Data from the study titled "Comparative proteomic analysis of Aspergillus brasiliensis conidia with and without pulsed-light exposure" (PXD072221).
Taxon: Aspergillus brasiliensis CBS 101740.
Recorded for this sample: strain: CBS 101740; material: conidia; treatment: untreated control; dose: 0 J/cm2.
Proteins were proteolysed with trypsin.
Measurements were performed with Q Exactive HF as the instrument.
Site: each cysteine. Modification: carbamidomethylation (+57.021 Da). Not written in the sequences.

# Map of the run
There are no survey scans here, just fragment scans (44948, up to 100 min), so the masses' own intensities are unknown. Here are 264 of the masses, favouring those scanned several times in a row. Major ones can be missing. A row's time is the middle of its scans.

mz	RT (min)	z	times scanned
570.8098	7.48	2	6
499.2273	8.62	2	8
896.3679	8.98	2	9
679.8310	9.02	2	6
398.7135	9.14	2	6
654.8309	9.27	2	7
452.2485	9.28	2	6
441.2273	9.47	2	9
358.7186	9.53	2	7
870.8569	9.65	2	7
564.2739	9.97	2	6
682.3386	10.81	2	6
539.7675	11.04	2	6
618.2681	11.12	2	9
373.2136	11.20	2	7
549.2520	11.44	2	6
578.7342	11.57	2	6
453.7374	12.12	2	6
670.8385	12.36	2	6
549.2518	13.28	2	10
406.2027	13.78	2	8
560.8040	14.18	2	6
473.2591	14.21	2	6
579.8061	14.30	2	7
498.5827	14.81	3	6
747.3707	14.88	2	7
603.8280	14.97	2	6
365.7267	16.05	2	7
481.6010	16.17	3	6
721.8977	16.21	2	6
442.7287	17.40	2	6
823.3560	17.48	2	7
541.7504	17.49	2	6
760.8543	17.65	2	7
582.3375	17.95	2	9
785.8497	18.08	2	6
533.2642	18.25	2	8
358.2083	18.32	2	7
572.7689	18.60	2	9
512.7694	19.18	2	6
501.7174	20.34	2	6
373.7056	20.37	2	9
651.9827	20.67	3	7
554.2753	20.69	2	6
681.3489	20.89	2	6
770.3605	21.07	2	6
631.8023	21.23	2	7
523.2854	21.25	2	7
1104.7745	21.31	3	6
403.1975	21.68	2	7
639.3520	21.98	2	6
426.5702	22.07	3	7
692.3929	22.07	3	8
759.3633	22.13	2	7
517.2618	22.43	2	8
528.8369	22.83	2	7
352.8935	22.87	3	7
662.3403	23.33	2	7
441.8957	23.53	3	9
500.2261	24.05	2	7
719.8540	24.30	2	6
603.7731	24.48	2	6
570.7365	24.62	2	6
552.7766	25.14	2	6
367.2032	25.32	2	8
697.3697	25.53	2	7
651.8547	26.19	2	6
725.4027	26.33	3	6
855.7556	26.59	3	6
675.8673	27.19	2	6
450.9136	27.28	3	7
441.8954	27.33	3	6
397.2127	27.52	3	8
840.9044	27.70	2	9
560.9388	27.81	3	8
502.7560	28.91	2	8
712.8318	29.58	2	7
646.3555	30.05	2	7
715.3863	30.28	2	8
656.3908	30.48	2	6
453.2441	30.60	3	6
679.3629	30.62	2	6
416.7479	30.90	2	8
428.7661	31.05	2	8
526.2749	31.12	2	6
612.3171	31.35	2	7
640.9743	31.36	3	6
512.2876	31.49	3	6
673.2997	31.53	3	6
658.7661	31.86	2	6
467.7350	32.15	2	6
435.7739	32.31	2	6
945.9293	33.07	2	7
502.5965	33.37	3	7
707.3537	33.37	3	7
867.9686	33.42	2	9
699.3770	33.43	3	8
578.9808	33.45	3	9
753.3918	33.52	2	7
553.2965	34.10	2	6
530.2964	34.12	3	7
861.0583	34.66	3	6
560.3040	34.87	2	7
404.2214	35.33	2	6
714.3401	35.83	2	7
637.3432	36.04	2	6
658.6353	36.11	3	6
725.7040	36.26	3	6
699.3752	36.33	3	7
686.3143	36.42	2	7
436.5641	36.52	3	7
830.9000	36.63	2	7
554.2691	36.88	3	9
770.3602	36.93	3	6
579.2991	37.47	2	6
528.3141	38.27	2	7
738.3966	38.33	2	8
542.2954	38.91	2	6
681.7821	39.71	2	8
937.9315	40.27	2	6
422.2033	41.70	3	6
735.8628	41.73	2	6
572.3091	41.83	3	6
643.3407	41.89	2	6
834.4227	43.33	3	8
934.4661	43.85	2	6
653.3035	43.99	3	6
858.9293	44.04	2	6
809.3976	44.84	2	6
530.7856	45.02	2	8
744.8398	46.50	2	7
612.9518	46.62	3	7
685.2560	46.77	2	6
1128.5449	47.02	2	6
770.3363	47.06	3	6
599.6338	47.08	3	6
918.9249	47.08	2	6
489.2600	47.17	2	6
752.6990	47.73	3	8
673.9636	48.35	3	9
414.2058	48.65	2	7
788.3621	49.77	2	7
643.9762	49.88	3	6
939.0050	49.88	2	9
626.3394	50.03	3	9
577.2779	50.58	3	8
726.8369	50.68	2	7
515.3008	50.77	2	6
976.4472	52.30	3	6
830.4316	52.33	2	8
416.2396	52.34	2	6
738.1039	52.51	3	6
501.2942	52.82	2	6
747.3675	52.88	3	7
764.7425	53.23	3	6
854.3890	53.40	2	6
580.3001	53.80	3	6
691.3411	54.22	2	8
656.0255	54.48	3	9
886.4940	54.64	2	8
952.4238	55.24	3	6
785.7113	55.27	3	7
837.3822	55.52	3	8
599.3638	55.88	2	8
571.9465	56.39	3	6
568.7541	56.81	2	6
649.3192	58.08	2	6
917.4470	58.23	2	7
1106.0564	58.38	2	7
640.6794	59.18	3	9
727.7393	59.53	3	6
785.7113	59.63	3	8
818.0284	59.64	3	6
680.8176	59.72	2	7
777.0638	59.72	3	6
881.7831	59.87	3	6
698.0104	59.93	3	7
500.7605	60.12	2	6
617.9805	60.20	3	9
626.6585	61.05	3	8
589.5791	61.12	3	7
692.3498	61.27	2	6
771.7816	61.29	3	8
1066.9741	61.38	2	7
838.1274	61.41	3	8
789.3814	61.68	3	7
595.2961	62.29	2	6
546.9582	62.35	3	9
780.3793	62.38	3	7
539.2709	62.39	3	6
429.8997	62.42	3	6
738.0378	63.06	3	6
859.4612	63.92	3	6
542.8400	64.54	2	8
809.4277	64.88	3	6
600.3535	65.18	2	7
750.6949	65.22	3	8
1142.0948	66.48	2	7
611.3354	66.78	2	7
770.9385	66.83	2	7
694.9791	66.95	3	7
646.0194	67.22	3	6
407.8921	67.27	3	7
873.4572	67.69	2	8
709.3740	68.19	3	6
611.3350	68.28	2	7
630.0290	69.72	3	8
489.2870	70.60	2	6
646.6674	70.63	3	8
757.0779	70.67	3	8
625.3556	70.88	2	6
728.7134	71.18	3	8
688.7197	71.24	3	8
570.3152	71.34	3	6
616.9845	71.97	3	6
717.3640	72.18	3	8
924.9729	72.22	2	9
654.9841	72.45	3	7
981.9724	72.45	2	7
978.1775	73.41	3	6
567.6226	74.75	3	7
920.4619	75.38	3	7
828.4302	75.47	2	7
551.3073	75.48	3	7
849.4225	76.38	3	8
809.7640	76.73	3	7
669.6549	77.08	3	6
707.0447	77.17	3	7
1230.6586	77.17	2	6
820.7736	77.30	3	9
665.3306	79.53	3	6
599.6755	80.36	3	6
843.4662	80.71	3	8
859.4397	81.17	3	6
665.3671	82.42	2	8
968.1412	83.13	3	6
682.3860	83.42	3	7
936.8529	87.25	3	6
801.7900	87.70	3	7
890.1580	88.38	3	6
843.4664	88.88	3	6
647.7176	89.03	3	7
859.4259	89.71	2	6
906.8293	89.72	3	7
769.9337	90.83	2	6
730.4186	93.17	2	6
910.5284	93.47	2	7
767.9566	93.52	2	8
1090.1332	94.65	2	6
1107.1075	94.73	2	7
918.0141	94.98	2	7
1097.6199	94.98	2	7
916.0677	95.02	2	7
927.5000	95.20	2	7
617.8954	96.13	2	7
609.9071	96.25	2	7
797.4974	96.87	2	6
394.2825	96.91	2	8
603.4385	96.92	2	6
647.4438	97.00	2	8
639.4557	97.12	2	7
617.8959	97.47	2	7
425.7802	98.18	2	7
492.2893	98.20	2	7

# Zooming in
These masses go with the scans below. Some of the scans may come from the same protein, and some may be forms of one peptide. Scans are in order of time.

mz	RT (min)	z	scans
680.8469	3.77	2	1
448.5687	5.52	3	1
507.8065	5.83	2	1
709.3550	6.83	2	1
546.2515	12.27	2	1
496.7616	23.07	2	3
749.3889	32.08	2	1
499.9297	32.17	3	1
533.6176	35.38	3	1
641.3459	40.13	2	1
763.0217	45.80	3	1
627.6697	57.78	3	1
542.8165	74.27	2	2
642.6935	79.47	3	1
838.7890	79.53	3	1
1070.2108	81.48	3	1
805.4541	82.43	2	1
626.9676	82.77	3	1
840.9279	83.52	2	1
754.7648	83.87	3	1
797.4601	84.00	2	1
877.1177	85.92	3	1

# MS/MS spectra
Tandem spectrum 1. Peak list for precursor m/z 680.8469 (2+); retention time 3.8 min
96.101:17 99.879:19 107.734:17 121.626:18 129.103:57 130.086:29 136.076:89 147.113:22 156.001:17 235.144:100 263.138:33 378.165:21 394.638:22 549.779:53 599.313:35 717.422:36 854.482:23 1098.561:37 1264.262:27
Top hit: YVDEHSKNQLK
Certainty: firm, 99%
Assignments:
96.101 17 ?
99.879 19 ?
107.734 17 ?
121.626 18 ?
129.103 57 y(1)-H2O
130.086 29 y(1)-NH3
136.076 89 immonium Y
147.113 22 y(1)
156.001 17 ?
235.144 100 a(2)
263.138 33 b(2)
378.165 21 b(3)
394.638 22 ?
549.779 53 y(9) 2+
599.313 35 y(10) 2+
717.422 36 y(6)
854.482 23 y(7)
1098.561 37 y(9)
1264.262 27 ?

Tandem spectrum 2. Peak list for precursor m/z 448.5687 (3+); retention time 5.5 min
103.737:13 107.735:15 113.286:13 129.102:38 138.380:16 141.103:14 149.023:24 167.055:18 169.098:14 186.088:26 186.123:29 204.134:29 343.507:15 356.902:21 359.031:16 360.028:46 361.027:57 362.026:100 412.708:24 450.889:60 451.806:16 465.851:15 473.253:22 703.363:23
Top hit: GQNVNKEEIQGK
Certainty: good, 90%
Assignments:
103.737 13 ?
107.735 15 ?
113.286 13 ?
129.102 38 y(1)-H2O
138.380 16 ?
141.103 14 ?
149.023 24 ?
167.055 18 ?
169.098 14 ?
186.088 26 b(2)
186.123 29 y(2)-H2O
204.134 29 y(2)
343.507 15 ?
356.902 21 ?
359.031 16 ?
360.028 46 ?
361.027 57 ?
362.026 100 ?
412.708 24 ?
450.889 60 ?
451.806 16 ?
465.851 15 ?
473.253 22 y(8) 2+
703.363 23 y(6)

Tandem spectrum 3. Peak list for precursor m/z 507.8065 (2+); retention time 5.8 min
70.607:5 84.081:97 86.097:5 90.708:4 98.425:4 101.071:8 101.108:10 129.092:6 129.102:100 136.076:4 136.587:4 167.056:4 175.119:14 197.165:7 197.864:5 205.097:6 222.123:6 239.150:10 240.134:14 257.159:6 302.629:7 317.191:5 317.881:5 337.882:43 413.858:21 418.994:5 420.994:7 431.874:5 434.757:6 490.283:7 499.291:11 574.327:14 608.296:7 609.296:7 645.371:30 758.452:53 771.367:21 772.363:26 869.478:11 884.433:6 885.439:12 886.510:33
Top hit: KQIAAEARK
Certainty: firm, 99%
Assignments:
70.607 5 ?
84.081 97 immonium K-NH3
86.097 5 immonium L/I
90.708 4 ?
98.425 4 ?
101.071 8 immonium Q
101.108 10 a(1)
129.092 6 ?
129.102 100 y(1)-H2O
136.076 4 ?
136.587 4 ?
167.056 4 ?
175.119 14 ?
197.165 7 ?
197.864 5 ?
205.097 6 ?
222.123 6 ?
239.150 10 b(2)-H2O
240.134 14 b(2)-NH3
257.159 6 b(2)
302.629 7 ?
317.191 5 ?
317.881 5 ?
337.882 43 ?
413.858 21 ?
418.994 5 ?
420.994 7 ?
431.874 5 ?
434.757 6 b(8) 2+
490.283 7 ?
499.291 11 prec-NH3 2+
574.327 14 y(5)
608.296 7 ?
609.296 7 ?
645.371 30 y(6)
758.452 53 y(7)
771.367 21 ?
772.363 26 ?
869.478 11 y(8)-NH3
884.433 6 ?
885.439 12 ?
886.510 33 y(8)

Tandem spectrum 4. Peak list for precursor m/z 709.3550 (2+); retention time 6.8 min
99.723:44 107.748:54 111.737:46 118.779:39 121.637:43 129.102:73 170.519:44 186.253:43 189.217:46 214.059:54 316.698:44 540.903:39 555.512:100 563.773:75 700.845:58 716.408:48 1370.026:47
Top hit: no reliable match

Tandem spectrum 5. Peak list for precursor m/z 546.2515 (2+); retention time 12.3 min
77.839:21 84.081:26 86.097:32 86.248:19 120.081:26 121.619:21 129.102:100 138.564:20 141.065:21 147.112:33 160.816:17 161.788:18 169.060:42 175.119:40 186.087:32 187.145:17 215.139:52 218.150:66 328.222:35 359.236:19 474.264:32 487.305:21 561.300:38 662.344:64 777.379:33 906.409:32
Top hit: ANEDTSDALR
Certainty: firm, 99%
Assignments:
77.839 21 ?
84.081 26 ?
86.097 32 immonium L/I
86.248 19 ?
120.081 26 ?
121.619 21 ?
129.102 100 ?
138.564 20 ?
141.065 21 ?
147.112 33 ?
160.816 17 ?
161.788 18 ?
169.060 42 b(2)-NH3
175.119 40 y(1)
186.087 32 b(2)
187.145 17 ?
215.139 52 ?
218.150 66 ?
328.222 35 ?
359.236 19 y(3)
474.264 32 y(4)
487.305 21 ?
561.300 38 y(5)
662.344 64 y(6)
777.379 33 y(7)
906.409 32 y(8)

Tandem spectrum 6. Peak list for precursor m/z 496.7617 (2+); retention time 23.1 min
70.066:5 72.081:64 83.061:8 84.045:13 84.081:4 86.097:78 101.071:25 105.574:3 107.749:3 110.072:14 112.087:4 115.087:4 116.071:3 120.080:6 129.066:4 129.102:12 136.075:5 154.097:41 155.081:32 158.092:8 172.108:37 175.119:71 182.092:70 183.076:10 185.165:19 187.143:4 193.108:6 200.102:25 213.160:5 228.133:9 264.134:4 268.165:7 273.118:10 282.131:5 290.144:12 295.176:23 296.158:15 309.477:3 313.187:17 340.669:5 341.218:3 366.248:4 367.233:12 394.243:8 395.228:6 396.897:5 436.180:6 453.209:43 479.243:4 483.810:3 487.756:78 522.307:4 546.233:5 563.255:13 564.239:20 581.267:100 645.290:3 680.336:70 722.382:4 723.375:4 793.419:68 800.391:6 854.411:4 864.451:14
Top hit: QALVQYDR
Certainty: firm, 99%
Assignments:
70.066 5 ?
72.081 64 immonium V
83.061 8 ?
84.045 13 immonium Q-NH3
84.081 4 ?
86.097 78 immonium L/I
101.071 25 a(1)
105.574 3 ?
107.749 3 ?
110.072 14 ?
112.087 4 immonium R-NH3
115.087 4 ?
116.071 3 ?
120.080 6 ?
129.066 4 ?
129.102 12 ?
136.075 5 immonium Y
154.097 41 ?
155.081 32 ?
158.092 8 y(1)-NH3
172.108 37 a(2)
175.119 71 y(1)
182.092 70 b(2)-H2O
183.076 10 b(2)-NH3
185.165 19 int(LV-CO)
187.143 4 ?
193.108 6 ?
200.102 25 b(2)
213.160 5 int(LV)
228.133 9 int(VQ)
264.134 4 ?
268.165 7 ?
273.118 10 y(2)-NH3
282.131 5 y(4)-H2O 2+
290.144 12 y(2)
295.176 23 b(3)-H2O
296.158 15 b(3)-NH3
309.477 3 ?
313.187 17 b(3)
340.669 5 y(5) 2+
341.218 3 int(LVQ)
366.248 4 ?
367.233 12 ?
394.243 8 b(4)-H2O
395.228 6 b(4)-NH3
396.897 5 ?
436.180 6 y(3)-NH3
453.209 43 y(3)
479.243 4 ?
483.810 3 ?
487.756 78 prec-H2O 2+
522.307 4 b(5)-H2O
546.233 5 ?
563.255 13 y(4)-H2O
564.239 20 y(4)-NH3
581.267 100 y(4)
645.290 3 ?
680.336 70 y(5)
722.382 4 ?
723.375 4 ?
793.419 68 y(6)
800.391 6 b(7)-H2O
854.411 4 ?
864.451 14 y(7)

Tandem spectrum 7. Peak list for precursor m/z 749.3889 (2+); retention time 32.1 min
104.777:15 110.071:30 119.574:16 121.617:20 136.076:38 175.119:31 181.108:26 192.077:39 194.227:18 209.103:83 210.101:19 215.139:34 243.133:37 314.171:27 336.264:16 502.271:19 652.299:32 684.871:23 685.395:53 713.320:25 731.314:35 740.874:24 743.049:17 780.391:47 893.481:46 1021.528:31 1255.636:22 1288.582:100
Top hit: ELAYQIKNEYAR
Certainty: firm, 99%
Assignments:
104.777 15 ?
110.071 30 ?
119.574 16 ?
121.617 20 ?
136.076 38 immonium Y
175.119 31 y(1)
181.108 26 ?
192.077 39 ?
194.227 18 ?
209.103 83 ?
210.101 19 ?
215.139 34 a(2)
243.133 37 b(2)
314.171 27 b(3)
336.264 16 ?
502.271 19 y(8)-H2O 2+
652.299 32 y(5)
684.871 23 y(11) 2+
685.395 53 ?
713.320 25 ?
731.314 35 ?
740.874 24 prec-NH3 2+
743.049 17 ?
780.391 47 y(6)
893.481 46 y(7)
1021.528 31 y(8)
1255.636 22 y(10)
1288.582 100 ?

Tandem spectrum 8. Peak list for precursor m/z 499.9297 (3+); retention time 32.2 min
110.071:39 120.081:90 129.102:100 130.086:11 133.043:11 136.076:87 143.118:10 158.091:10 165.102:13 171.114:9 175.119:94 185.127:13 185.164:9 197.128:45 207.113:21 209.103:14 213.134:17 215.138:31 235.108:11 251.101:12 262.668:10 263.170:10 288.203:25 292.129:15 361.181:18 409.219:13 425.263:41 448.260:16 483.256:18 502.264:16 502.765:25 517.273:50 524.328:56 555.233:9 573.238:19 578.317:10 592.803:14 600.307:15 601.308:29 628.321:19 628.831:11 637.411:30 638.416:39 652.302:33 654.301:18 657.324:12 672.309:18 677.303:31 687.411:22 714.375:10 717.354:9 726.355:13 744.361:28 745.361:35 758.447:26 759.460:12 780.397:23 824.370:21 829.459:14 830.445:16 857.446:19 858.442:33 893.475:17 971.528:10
The same neutral mass as scan 7, at another charge and at about the same time. The peaks in common include scan 7's y(1), y(5), y(6) and y(7).
Top hit: ELAYQIKNEYAR
Certainty: firm, 99%
Assignments:
110.071 39 ?
120.081 90 ?
129.102 100 ?
130.086 11 ?
133.043 11 ?
136.076 87 immonium Y
143.118 10 ?
158.091 10 y(1)-NH3
165.102 13 ?
171.114 9 ?
175.119 94 y(1)
185.127 13 ?
185.164 9 ?
197.128 45 ?
207.113 21 ?
209.103 14 ?
213.134 17 ?
215.138 31 a(2)
235.108 11 ?
251.101 12 ?
262.668 10 ?
263.170 10 ?
288.203 25 ?
292.129 15 ?
361.181 18 ?
409.219 13 y(3)
425.263 41 ?
448.260 16 ?
483.256 18 ?
502.264 16 y(8)-H2O 2+
502.765 25 y(8)-NH3 2+
517.273 50 ?
524.328 56 ?
555.233 9 ?
573.238 19 ?
578.317 10 ?
592.803 14 y(9) 2+
600.307 15 ?
601.308 29 ?
628.321 19 y(10) 2+
628.831 11 ?
637.411 30 ?
638.416 39 ?
652.302 33 y(5)
654.301 18 ?
657.324 12 ?
672.309 18 ?
677.303 31 ?
687.411 22 ?
714.375 10 ?
717.354 9 ?
726.355 13 ?
744.361 28 ?
745.361 35 ?
758.447 26 ?
759.460 12 ?
780.397 23 y(6)
824.370 21 ?
829.459 14 ?
830.445 16 ?
857.446 19 ?
858.442 33 ?
893.475 17 y(7)
971.528 10 ?
Probable second peptide in the scan: TRQVDGSLLVHIR/3 at m/z 498.62, with y(2) 288.203, y(3) 425.263, y(4) 524.328, b(5) 600.307, y(5) 637.411, b(6) 657.324, b(7) 744.361, b(8) 857.446

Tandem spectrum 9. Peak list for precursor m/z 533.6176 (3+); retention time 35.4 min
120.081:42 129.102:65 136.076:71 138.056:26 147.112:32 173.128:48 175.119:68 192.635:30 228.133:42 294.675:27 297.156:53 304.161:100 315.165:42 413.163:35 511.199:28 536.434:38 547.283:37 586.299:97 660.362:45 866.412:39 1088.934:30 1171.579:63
Top hit: INSLPEDAVIKDER
Certainty: firm, 99%
Assignments:
120.081 42 ?
129.102 65 ?
136.076 71 ?
138.056 26 ?
147.112 32 ?
173.128 48 ?
175.119 68 y(1)
192.635 30 ?
228.133 42 b(2)
294.675 27 ?
297.156 53 b(3)-H2O
304.161 100 y(2)
315.165 42 b(3)
413.163 35 int(PEDA)
511.199 28 ?
536.434 38 ?
547.283 37 y(4)
586.299 97 y(10) 2+
660.362 45 y(5)
866.412 39 ?
1088.934 30 ?
1171.579 63 y(10)

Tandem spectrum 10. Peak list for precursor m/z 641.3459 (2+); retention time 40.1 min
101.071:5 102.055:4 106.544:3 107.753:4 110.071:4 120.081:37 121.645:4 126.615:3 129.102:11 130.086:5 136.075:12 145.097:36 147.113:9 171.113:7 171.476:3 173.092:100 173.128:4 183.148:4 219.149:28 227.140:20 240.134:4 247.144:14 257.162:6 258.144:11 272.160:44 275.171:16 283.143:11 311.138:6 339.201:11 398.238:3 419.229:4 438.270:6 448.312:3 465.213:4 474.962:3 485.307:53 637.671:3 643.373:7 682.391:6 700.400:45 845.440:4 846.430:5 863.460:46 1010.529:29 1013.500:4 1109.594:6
Top hit: TAVFYGGTPIQK
Certainty: firm, 99%
Assignments:
101.071 5 immonium Q
102.055 4 ?
106.544 3 ?
107.753 4 ?
110.071 4 ?
120.081 37 immonium F
121.645 4 ?
126.615 3 ?
129.102 11 y(1)-H2O
130.086 5 y(1)-NH3
136.075 12 immonium Y
145.097 36 a(2)
147.113 9 y(1)
171.113 7 int(AV)
171.476 3 ?
173.092 100 b(2)
173.128 4 ?
183.148 4 ?
219.149 28 int(VF-CO)
227.140 20 ?
240.134 4 ?
247.144 14 int(VF)
257.162 6 y(2)-H2O
258.144 11 y(2)-NH3
272.160 44 b(3)
275.171 16 y(2)
283.143 11 int(FY-CO)
311.138 6 int(FY)
339.201 11 int(PIQ)
398.238 3 ?
419.229 4 b(4)
438.270 6 ?
448.312 3 ?
465.213 4 ?
474.962 3 ?
485.307 53 y(4)
637.671 3 ?
643.373 7 y(6)
682.391 6 y(7)-H2O
700.400 45 y(7)
845.440 4 ?
846.430 5 y(8)-NH3
863.460 46 y(8)
1010.529 29 y(9)
1013.500 4 ?
1109.594 6 y(10)

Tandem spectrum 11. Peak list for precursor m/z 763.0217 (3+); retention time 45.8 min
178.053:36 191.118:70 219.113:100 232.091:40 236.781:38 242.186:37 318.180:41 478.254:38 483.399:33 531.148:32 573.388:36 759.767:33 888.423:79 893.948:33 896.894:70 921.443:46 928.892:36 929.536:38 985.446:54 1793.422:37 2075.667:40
Top hit: AFVLDECDKM(ox)LDQIDM(ox)RR
Certainty: tentative, 60%
Assignments:
178.053 36 ?
191.118 70 a(2)
219.113 100 b(2)
232.091 40 ?
236.781 38 ?
242.186 37 ?
318.180 41 b(3)
478.254 38 y(3)
483.399 33 ?
531.148 32 ?
573.388 36 ?
759.767 33 ?
888.423 79 ?
893.948 33 ?
896.894 70 b(15)-NH3 2+
921.443 46 ?
928.892 36 y(14) 2+
929.536 38 ?
985.446 54 y(15) 2+
1793.422 37 ?
2075.667 40 ?

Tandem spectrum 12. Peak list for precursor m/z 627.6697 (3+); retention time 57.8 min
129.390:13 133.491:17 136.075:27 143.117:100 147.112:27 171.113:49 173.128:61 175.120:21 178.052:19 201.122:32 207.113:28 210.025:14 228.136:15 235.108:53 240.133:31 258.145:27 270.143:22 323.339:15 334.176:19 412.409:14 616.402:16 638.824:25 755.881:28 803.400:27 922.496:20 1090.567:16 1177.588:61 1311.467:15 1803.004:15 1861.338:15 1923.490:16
Top hit: GLSISFVSTEEDEKVLK
Certainty: firm, 99%
Assignments:
129.390 13 ?
133.491 17 ?
136.075 27 ?
143.117 100 a(2)
147.112 27 y(1)
171.113 49 b(2)
173.128 61 int(LS-CO)
175.120 21 ?
178.052 19 ?
201.122 32 int(LS)
207.113 28 int(SF-CO)
210.025 14 ?
228.136 15 ?
235.108 53 int(SF)
240.133 31 b(3)-H2O
258.145 27 b(3)
270.143 22 ?
323.339 15 ?
334.176 19 int(SFV)
412.409 14 ?
616.402 16 y(5)
638.824 25 y(11) 2+
755.881 28 y(13) 2+
803.400 27 ?
922.496 20 ?
1090.567 16 y(9)
1177.588 61 y(10)
1311.467 15 ?
1803.004 15 ?
1861.338 15 ?
1923.490 16 ?

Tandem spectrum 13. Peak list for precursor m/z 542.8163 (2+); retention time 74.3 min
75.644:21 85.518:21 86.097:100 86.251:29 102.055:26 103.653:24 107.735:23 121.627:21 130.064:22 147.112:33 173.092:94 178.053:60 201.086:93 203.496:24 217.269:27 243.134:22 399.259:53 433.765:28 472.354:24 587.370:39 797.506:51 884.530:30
Top hit: AESPLDVLLK
Certainty: firm, 99%
Assignments:
75.644 21 ?
85.518 21 ?
86.097 100 immonium L/I
86.251 29 ?
102.055 26 immonium E
103.653 24 ?
107.735 23 ?
121.627 21 ?
130.064 22 ?
147.112 33 y(1)
173.092 94 a(2)
178.053 60 ?
201.086 93 b(2)
203.496 24 ?
217.269 27 ?
243.134 22 ?
399.259 53 y(7) 2+
433.765 28 y(8)-H2O 2+
472.354 24 y(4)
587.370 39 y(5)
797.506 51 y(7)
884.530 30 y(8)

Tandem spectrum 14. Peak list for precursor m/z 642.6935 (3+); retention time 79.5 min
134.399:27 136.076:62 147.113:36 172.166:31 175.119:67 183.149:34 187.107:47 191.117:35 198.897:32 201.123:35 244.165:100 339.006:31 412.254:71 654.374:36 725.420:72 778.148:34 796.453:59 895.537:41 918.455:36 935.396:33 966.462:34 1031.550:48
Top hit: LKDVFDEAIVAALEPAPK
Certainty: good, 90%
Assignments:
134.399 27 ?
136.076 62 ?
147.113 36 y(1)
172.166 31 ?
175.119 67 ?
183.149 34 ?
187.107 47 ?
191.117 35 ?
198.897 32 ?
201.123 35 ?
244.165 100 y(2)
339.006 31 ?
412.254 71 y(4)
654.374 36 y(6)
725.420 72 y(7)
778.148 34 ?
796.453 59 y(8)
895.537 41 y(9)
918.455 36 b(8)
935.396 33 ?
966.462 34 ?
1031.550 48 b(9)

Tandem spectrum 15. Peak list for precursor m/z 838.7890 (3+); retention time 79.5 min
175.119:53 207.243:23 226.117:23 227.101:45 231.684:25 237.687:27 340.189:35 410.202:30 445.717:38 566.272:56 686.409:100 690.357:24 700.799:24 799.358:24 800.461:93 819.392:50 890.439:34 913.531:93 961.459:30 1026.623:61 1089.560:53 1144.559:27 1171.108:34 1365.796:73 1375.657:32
Top hit: HNVPEIEAATSPELLLNPLTISR
Certainty: firm, 99%
Assignments:
175.119 53 y(1)
207.243 23 ?
226.117 23 ?
227.101 45 int(PE)
231.684 25 ?
237.687 27 ?
340.189 35 ?
410.202 30 b(7) 2+
445.717 38 b(8) 2+
566.272 56 b(11)-H2O 2+
686.409 100 y(6)
690.357 24 b(6)
700.799 24 ?
799.358 24 ?
800.461 93 y(7)
819.392 50 b(7)
890.439 34 b(8)
913.531 93 y(8)
961.459 30 b(9)
1026.623 61 y(9)
1089.560 53 ?
1144.559 27 ?
1171.108 34 ?
1365.796 73 y(12)
1375.657 32 b(13)

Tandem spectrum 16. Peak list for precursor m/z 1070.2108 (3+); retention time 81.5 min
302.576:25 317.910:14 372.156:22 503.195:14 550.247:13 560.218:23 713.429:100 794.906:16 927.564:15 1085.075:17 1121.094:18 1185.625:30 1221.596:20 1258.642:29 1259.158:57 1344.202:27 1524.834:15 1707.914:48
Top hit: ELM(ox)MGIFEAGFEKPSPIQEETIPVALTGR selected as M+2
Certainty: tentative, 55%
Assignments:
302.576 25 ?
317.910 14 ?
372.156 22 b(3)-H2O
503.195 14 b(4)-H2O
550.247 13 ?
560.218 23 b(5)-H2O
713.429 100 y(7)
794.906 16 ?
927.564 15 y(9)
1085.075 17 y(20) 2+
1121.094 18 ?
1185.625 30 y(11)
1221.596 20 ?
1258.642 29 y(23) 2+
1259.158 57 ?
1344.202 27 ?
1524.834 15 ?
1707.914 48 y(16)

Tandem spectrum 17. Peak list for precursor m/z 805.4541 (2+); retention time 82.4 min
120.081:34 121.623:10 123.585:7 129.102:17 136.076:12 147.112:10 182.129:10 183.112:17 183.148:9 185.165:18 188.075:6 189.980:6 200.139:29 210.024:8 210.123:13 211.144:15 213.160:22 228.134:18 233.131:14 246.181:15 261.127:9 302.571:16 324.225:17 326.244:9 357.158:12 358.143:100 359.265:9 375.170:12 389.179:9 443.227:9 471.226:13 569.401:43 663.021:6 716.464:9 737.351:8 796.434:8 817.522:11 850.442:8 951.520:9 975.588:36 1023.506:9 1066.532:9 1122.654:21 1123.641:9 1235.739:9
Top hit: QVM(ox)LFSATFPLIVK
Certainty: firm, 99%
Assignments:
120.081 34 immonium F
121.623 10 ?
123.585 7 ?
129.102 17 y(1)-H2O
136.076 12 ?
147.112 10 y(1)
182.129 10 ?
183.112 17 ?
183.148 9 int(PL-CO)
185.165 18 int(IV-CO)
188.075 6 ?
189.980 6 ?
200.139 29 a(2)
210.024 8 ?
210.123 13 b(2)-H2O
211.144 15 int(PL)
213.160 22 int(IV)
228.134 18 b(2)
233.131 14 int(M(ox)L-CO)
246.181 15 y(2)
261.127 9 int(M(ox)L)
302.571 16 ?
324.225 17 int(PLI)
326.244 9 int(LIV)
357.158 12 b(3)-H2O
358.143 100 b(3)-NH3
359.265 9 y(3)
375.170 12 b(3)
389.179 9 ?
443.227 9 ?
471.226 13 b(4)-NH3
569.401 43 y(5)
663.021 6 ?
716.464 9 y(6)
737.351 8 ?
796.434 8 ?
817.522 11 y(7)
850.442 8 ?
951.520 9 ?
975.588 36 y(9)
1023.506 9 ?
1066.532 9 ?
1122.654 21 y(10)
1123.641 9 ?
1235.739 9 y(11)

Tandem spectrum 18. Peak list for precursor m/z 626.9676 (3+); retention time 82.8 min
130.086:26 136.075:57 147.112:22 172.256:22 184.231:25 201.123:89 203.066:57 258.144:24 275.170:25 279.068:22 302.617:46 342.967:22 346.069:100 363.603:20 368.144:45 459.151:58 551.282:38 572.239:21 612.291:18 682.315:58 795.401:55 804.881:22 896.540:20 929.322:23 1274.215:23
Top hit: unidentified

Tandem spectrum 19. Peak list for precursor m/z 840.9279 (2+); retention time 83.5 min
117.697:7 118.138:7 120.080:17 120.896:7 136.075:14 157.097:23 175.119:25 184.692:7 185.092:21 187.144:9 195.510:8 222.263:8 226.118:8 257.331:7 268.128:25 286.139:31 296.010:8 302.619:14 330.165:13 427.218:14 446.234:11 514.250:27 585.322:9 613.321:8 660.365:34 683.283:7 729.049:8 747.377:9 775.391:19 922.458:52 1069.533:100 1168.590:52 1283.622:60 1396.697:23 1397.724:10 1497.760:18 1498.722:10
Top hit: unassigned
Part of the spectrum fits: SPTLDVFFDTIAAER/2 at m/z 841.43, with y(1) 175.119, b(2) 185.092, b(3) 286.139, y(4) 446.234, b(5) 514.250, b(6) 613.321, y(6) 660.365, y(7) 775.391, y(8) 922.458, y(9) 1069.533, y(11) 1283.622, y(13) 1497.760

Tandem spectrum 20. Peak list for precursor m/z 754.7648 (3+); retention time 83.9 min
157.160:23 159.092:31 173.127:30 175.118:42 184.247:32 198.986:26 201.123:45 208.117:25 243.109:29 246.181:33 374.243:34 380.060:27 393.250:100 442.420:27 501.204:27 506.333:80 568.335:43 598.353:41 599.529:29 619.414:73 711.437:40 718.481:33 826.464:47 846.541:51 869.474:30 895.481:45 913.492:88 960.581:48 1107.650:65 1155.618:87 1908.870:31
Top hit: KLNELLDSLEFNQVIIFVK
Certainty: firm, 99%
Assignments:
157.160 23 ?
159.092 31 ?
173.127 30 int(SL-CO)
175.118 42 ?
184.247 32 ?
198.986 26 ?
201.123 45 int(SL)
208.117 25 ?
243.109 29 int(NQ)
246.181 33 y(2)
374.243 34 int(IIF)
380.060 27 ?
393.250 100 y(3)
442.420 27 ?
501.204 27 ?
506.333 80 y(4)
568.335 43 ?
598.353 41 b(5)
599.529 29 ?
619.414 73 y(5)
711.437 40 b(6)
718.481 33 y(6)
826.464 47 b(7)
846.541 51 y(7)
869.474 30 ?
895.481 45 b(8)-H2O
913.492 88 b(8)
960.581 48 y(8)
1107.650 65 y(9)
1155.618 87 b(10)
1908.870 31 ?

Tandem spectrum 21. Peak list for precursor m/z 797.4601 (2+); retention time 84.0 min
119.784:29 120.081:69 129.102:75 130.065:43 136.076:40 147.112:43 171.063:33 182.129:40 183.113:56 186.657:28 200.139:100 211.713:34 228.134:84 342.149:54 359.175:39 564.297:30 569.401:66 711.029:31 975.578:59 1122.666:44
Against scan 17, this peptide measures about 15.99 Da lighter. Shared peaks include that scan's b(2), y(1), y(5), y(9) and y(10). Shifted by that mass: that scan's b(3) to 359.175.
Top hit: QVMLFSATFPLIVK
Certainty: good, 90%
Assignments:
119.784 29 ?
120.081 69 immonium F
129.102 75 y(1)-H2O
130.065 43 ?
136.076 40 ?
147.112 43 y(1)
171.063 33 ?
182.129 40 ?
183.113 56 ?
186.657 28 ?
200.139 100 a(2)
211.713 34 ?
228.134 84 b(2)
342.149 54 b(3)-NH3
359.175 39 b(3)
564.297 30 ?
569.401 66 y(5)
711.029 31 ?
975.578 59 y(9)
1122.666 44 y(10)

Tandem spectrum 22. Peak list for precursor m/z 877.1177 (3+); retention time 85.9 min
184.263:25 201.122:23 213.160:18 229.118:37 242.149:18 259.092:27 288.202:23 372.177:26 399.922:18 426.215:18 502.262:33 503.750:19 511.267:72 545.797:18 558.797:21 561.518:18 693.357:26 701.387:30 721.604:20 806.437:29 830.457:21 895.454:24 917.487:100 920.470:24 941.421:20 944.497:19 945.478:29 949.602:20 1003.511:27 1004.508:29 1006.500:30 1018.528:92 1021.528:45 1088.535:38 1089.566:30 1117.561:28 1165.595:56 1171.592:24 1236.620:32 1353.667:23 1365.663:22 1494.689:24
Top hit: LPAEGPQLNTLEEAFTSENWIIR selected as M+1
Certainty: firm, 99%
Assignments:
184.263 25 ?
201.122 23 ?
213.160 18 ?
229.118 37 ?
242.149 18 int(QL)
259.092 27 int(EE)
288.202 23 y(2)
372.177 26 int(LEE)
399.922 18 ?
426.215 18 ?
502.262 33 ?
503.750 19 ?
511.267 72 ?
545.797 18 ?
558.797 21 ?
561.518 18 ?
693.357 26 b(7)
701.387 30 ?
721.604 20 ?
806.437 29 b(8)
830.457 21 y(6)
895.454 24 ?
917.487 100 y(7)
920.470 24 b(9)
941.421 20 ?
944.497 19 ?
945.478 29 ?
949.602 20 ?
1003.511 27 b(10)-H2O
1004.508 29 b(10)-NH3
1006.500 30 ?
1018.528 92 y(8)
1021.528 45 b(10)
1088.535 38 ?
1089.566 30 ?
1117.561 28 ?
1165.595 56 y(9)
1171.592 24 ?
1236.620 32 y(10)
1353.667 23 ?
1365.663 22 y(11)
1494.689 24 ?

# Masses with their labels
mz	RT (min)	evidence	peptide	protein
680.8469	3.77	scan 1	YVDEHSKNQLK	40S ribosomal protein S16 (A0A1L9UX61)
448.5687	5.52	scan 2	GQNVNKEEIQGK	NmrA-like domain-containing protein (A0A1L9UZN0)
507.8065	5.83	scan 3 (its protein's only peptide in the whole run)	KQIAAEARK	Uncharacterized protein (A0A1L9UDC8) (rests on one peptide)
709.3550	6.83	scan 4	no label	-
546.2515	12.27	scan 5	ANEDTSDALR	Dolichyl-diphosphooligosaccharide--protein glycosyltransferase subunit STT3 (A0A1L9UIP7)
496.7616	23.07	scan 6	QALVQYDR	40S ribosomal protein S16 (A0A1L9UX61)
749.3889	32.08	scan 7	ELAYQIKNEYAR	ATP-dependent RNA helicase SUB2 (A0A1L9UE91)
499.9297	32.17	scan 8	ELAYQIKNEYAR	ATP-dependent RNA helicase SUB2 (A0A1L9UE91)
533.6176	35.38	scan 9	INSLPEDAVIKDER	RCC1-like domain-containing protein (A0A1L9UYM6)
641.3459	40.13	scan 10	TAVFYGGTPIQK	ATP-dependent RNA helicase SUB2 (A0A1L9UE91)
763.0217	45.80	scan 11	AFVLDECDKM(ox)LDQIDM(ox)RR (uncertain)	ATP-dependent RNA helicase SUB2 (A0A1L9UE91), if the peptide is right
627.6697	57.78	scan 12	GLSISFVSTEEDEKVLK	ATP-dependent RNA helicase SUB2 (A0A1L9UE91)
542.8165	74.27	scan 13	AESPLDVLLK	Dolichyl-diphosphooligosaccharide--protein glycosyltransferase subunit STT3 (A0A1L9UIP7)
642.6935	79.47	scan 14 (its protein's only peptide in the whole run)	LKDVFDEAIVAALEPAPK	Uncharacterized protein (A0A1L9UUS1) (rests on one peptide)
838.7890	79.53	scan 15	HNVPEIEAATSPELLLNPLTISR	Actin-related protein 2/3 complex subunit 4 (A0A1L9UE72)
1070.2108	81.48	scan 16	ELM(ox)MGIFEAGFEKPSPIQEETIPVALTGR selected as M+2 (uncertain)	RNA helicase (A0A1L9V395), if the peptide is right
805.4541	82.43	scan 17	QVM(ox)LFSATFPLIVK	RNA helicase (A0A1L9V395)
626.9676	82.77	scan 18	no label	-
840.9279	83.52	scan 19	no label	-
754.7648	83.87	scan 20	KLNELLDSLEFNQVIIFVK	ATP-dependent RNA helicase SUB2 (A0A1L9UE91)
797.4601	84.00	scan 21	QVMLFSATFPLIVK	RNA helicase (A0A1L9V395)
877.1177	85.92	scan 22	LPAEGPQLNTLEEAFTSENWIIR selected as M+1	Dolichyl-diphosphooligosaccharide--protein glycosyltransferase subunit STT3 (A0A1L9UIP7)

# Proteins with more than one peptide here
- Scans 1 and 6: 2 peptides of 40S ribosomal protein S16 (ASPBRDRAFT_144840, A0A1L9UX61). These scans cover residues 96-114 of its 143 residues.
- Scans 5, 13 and 22: 3 peptides of Dolichyl-diphosphooligosaccharide--protein glycosyltransferase subunit STT3 (ASPBRDRAFT_54884, A0A1L9UIP7). These scans cover residues 2-11, 447-456 and 678-700 of its 741 residues.
- Scans 7, 8, 10, 12 and 20: 4 peptides of ATP-dependent RNA helicase SUB2 (ASPBRDRAFT_129965, A0A1L9UE91). These scans cover residues 136-147, 157-168, 291-309 and 399-415 of its 440 residues. Scan 11 may belong here too.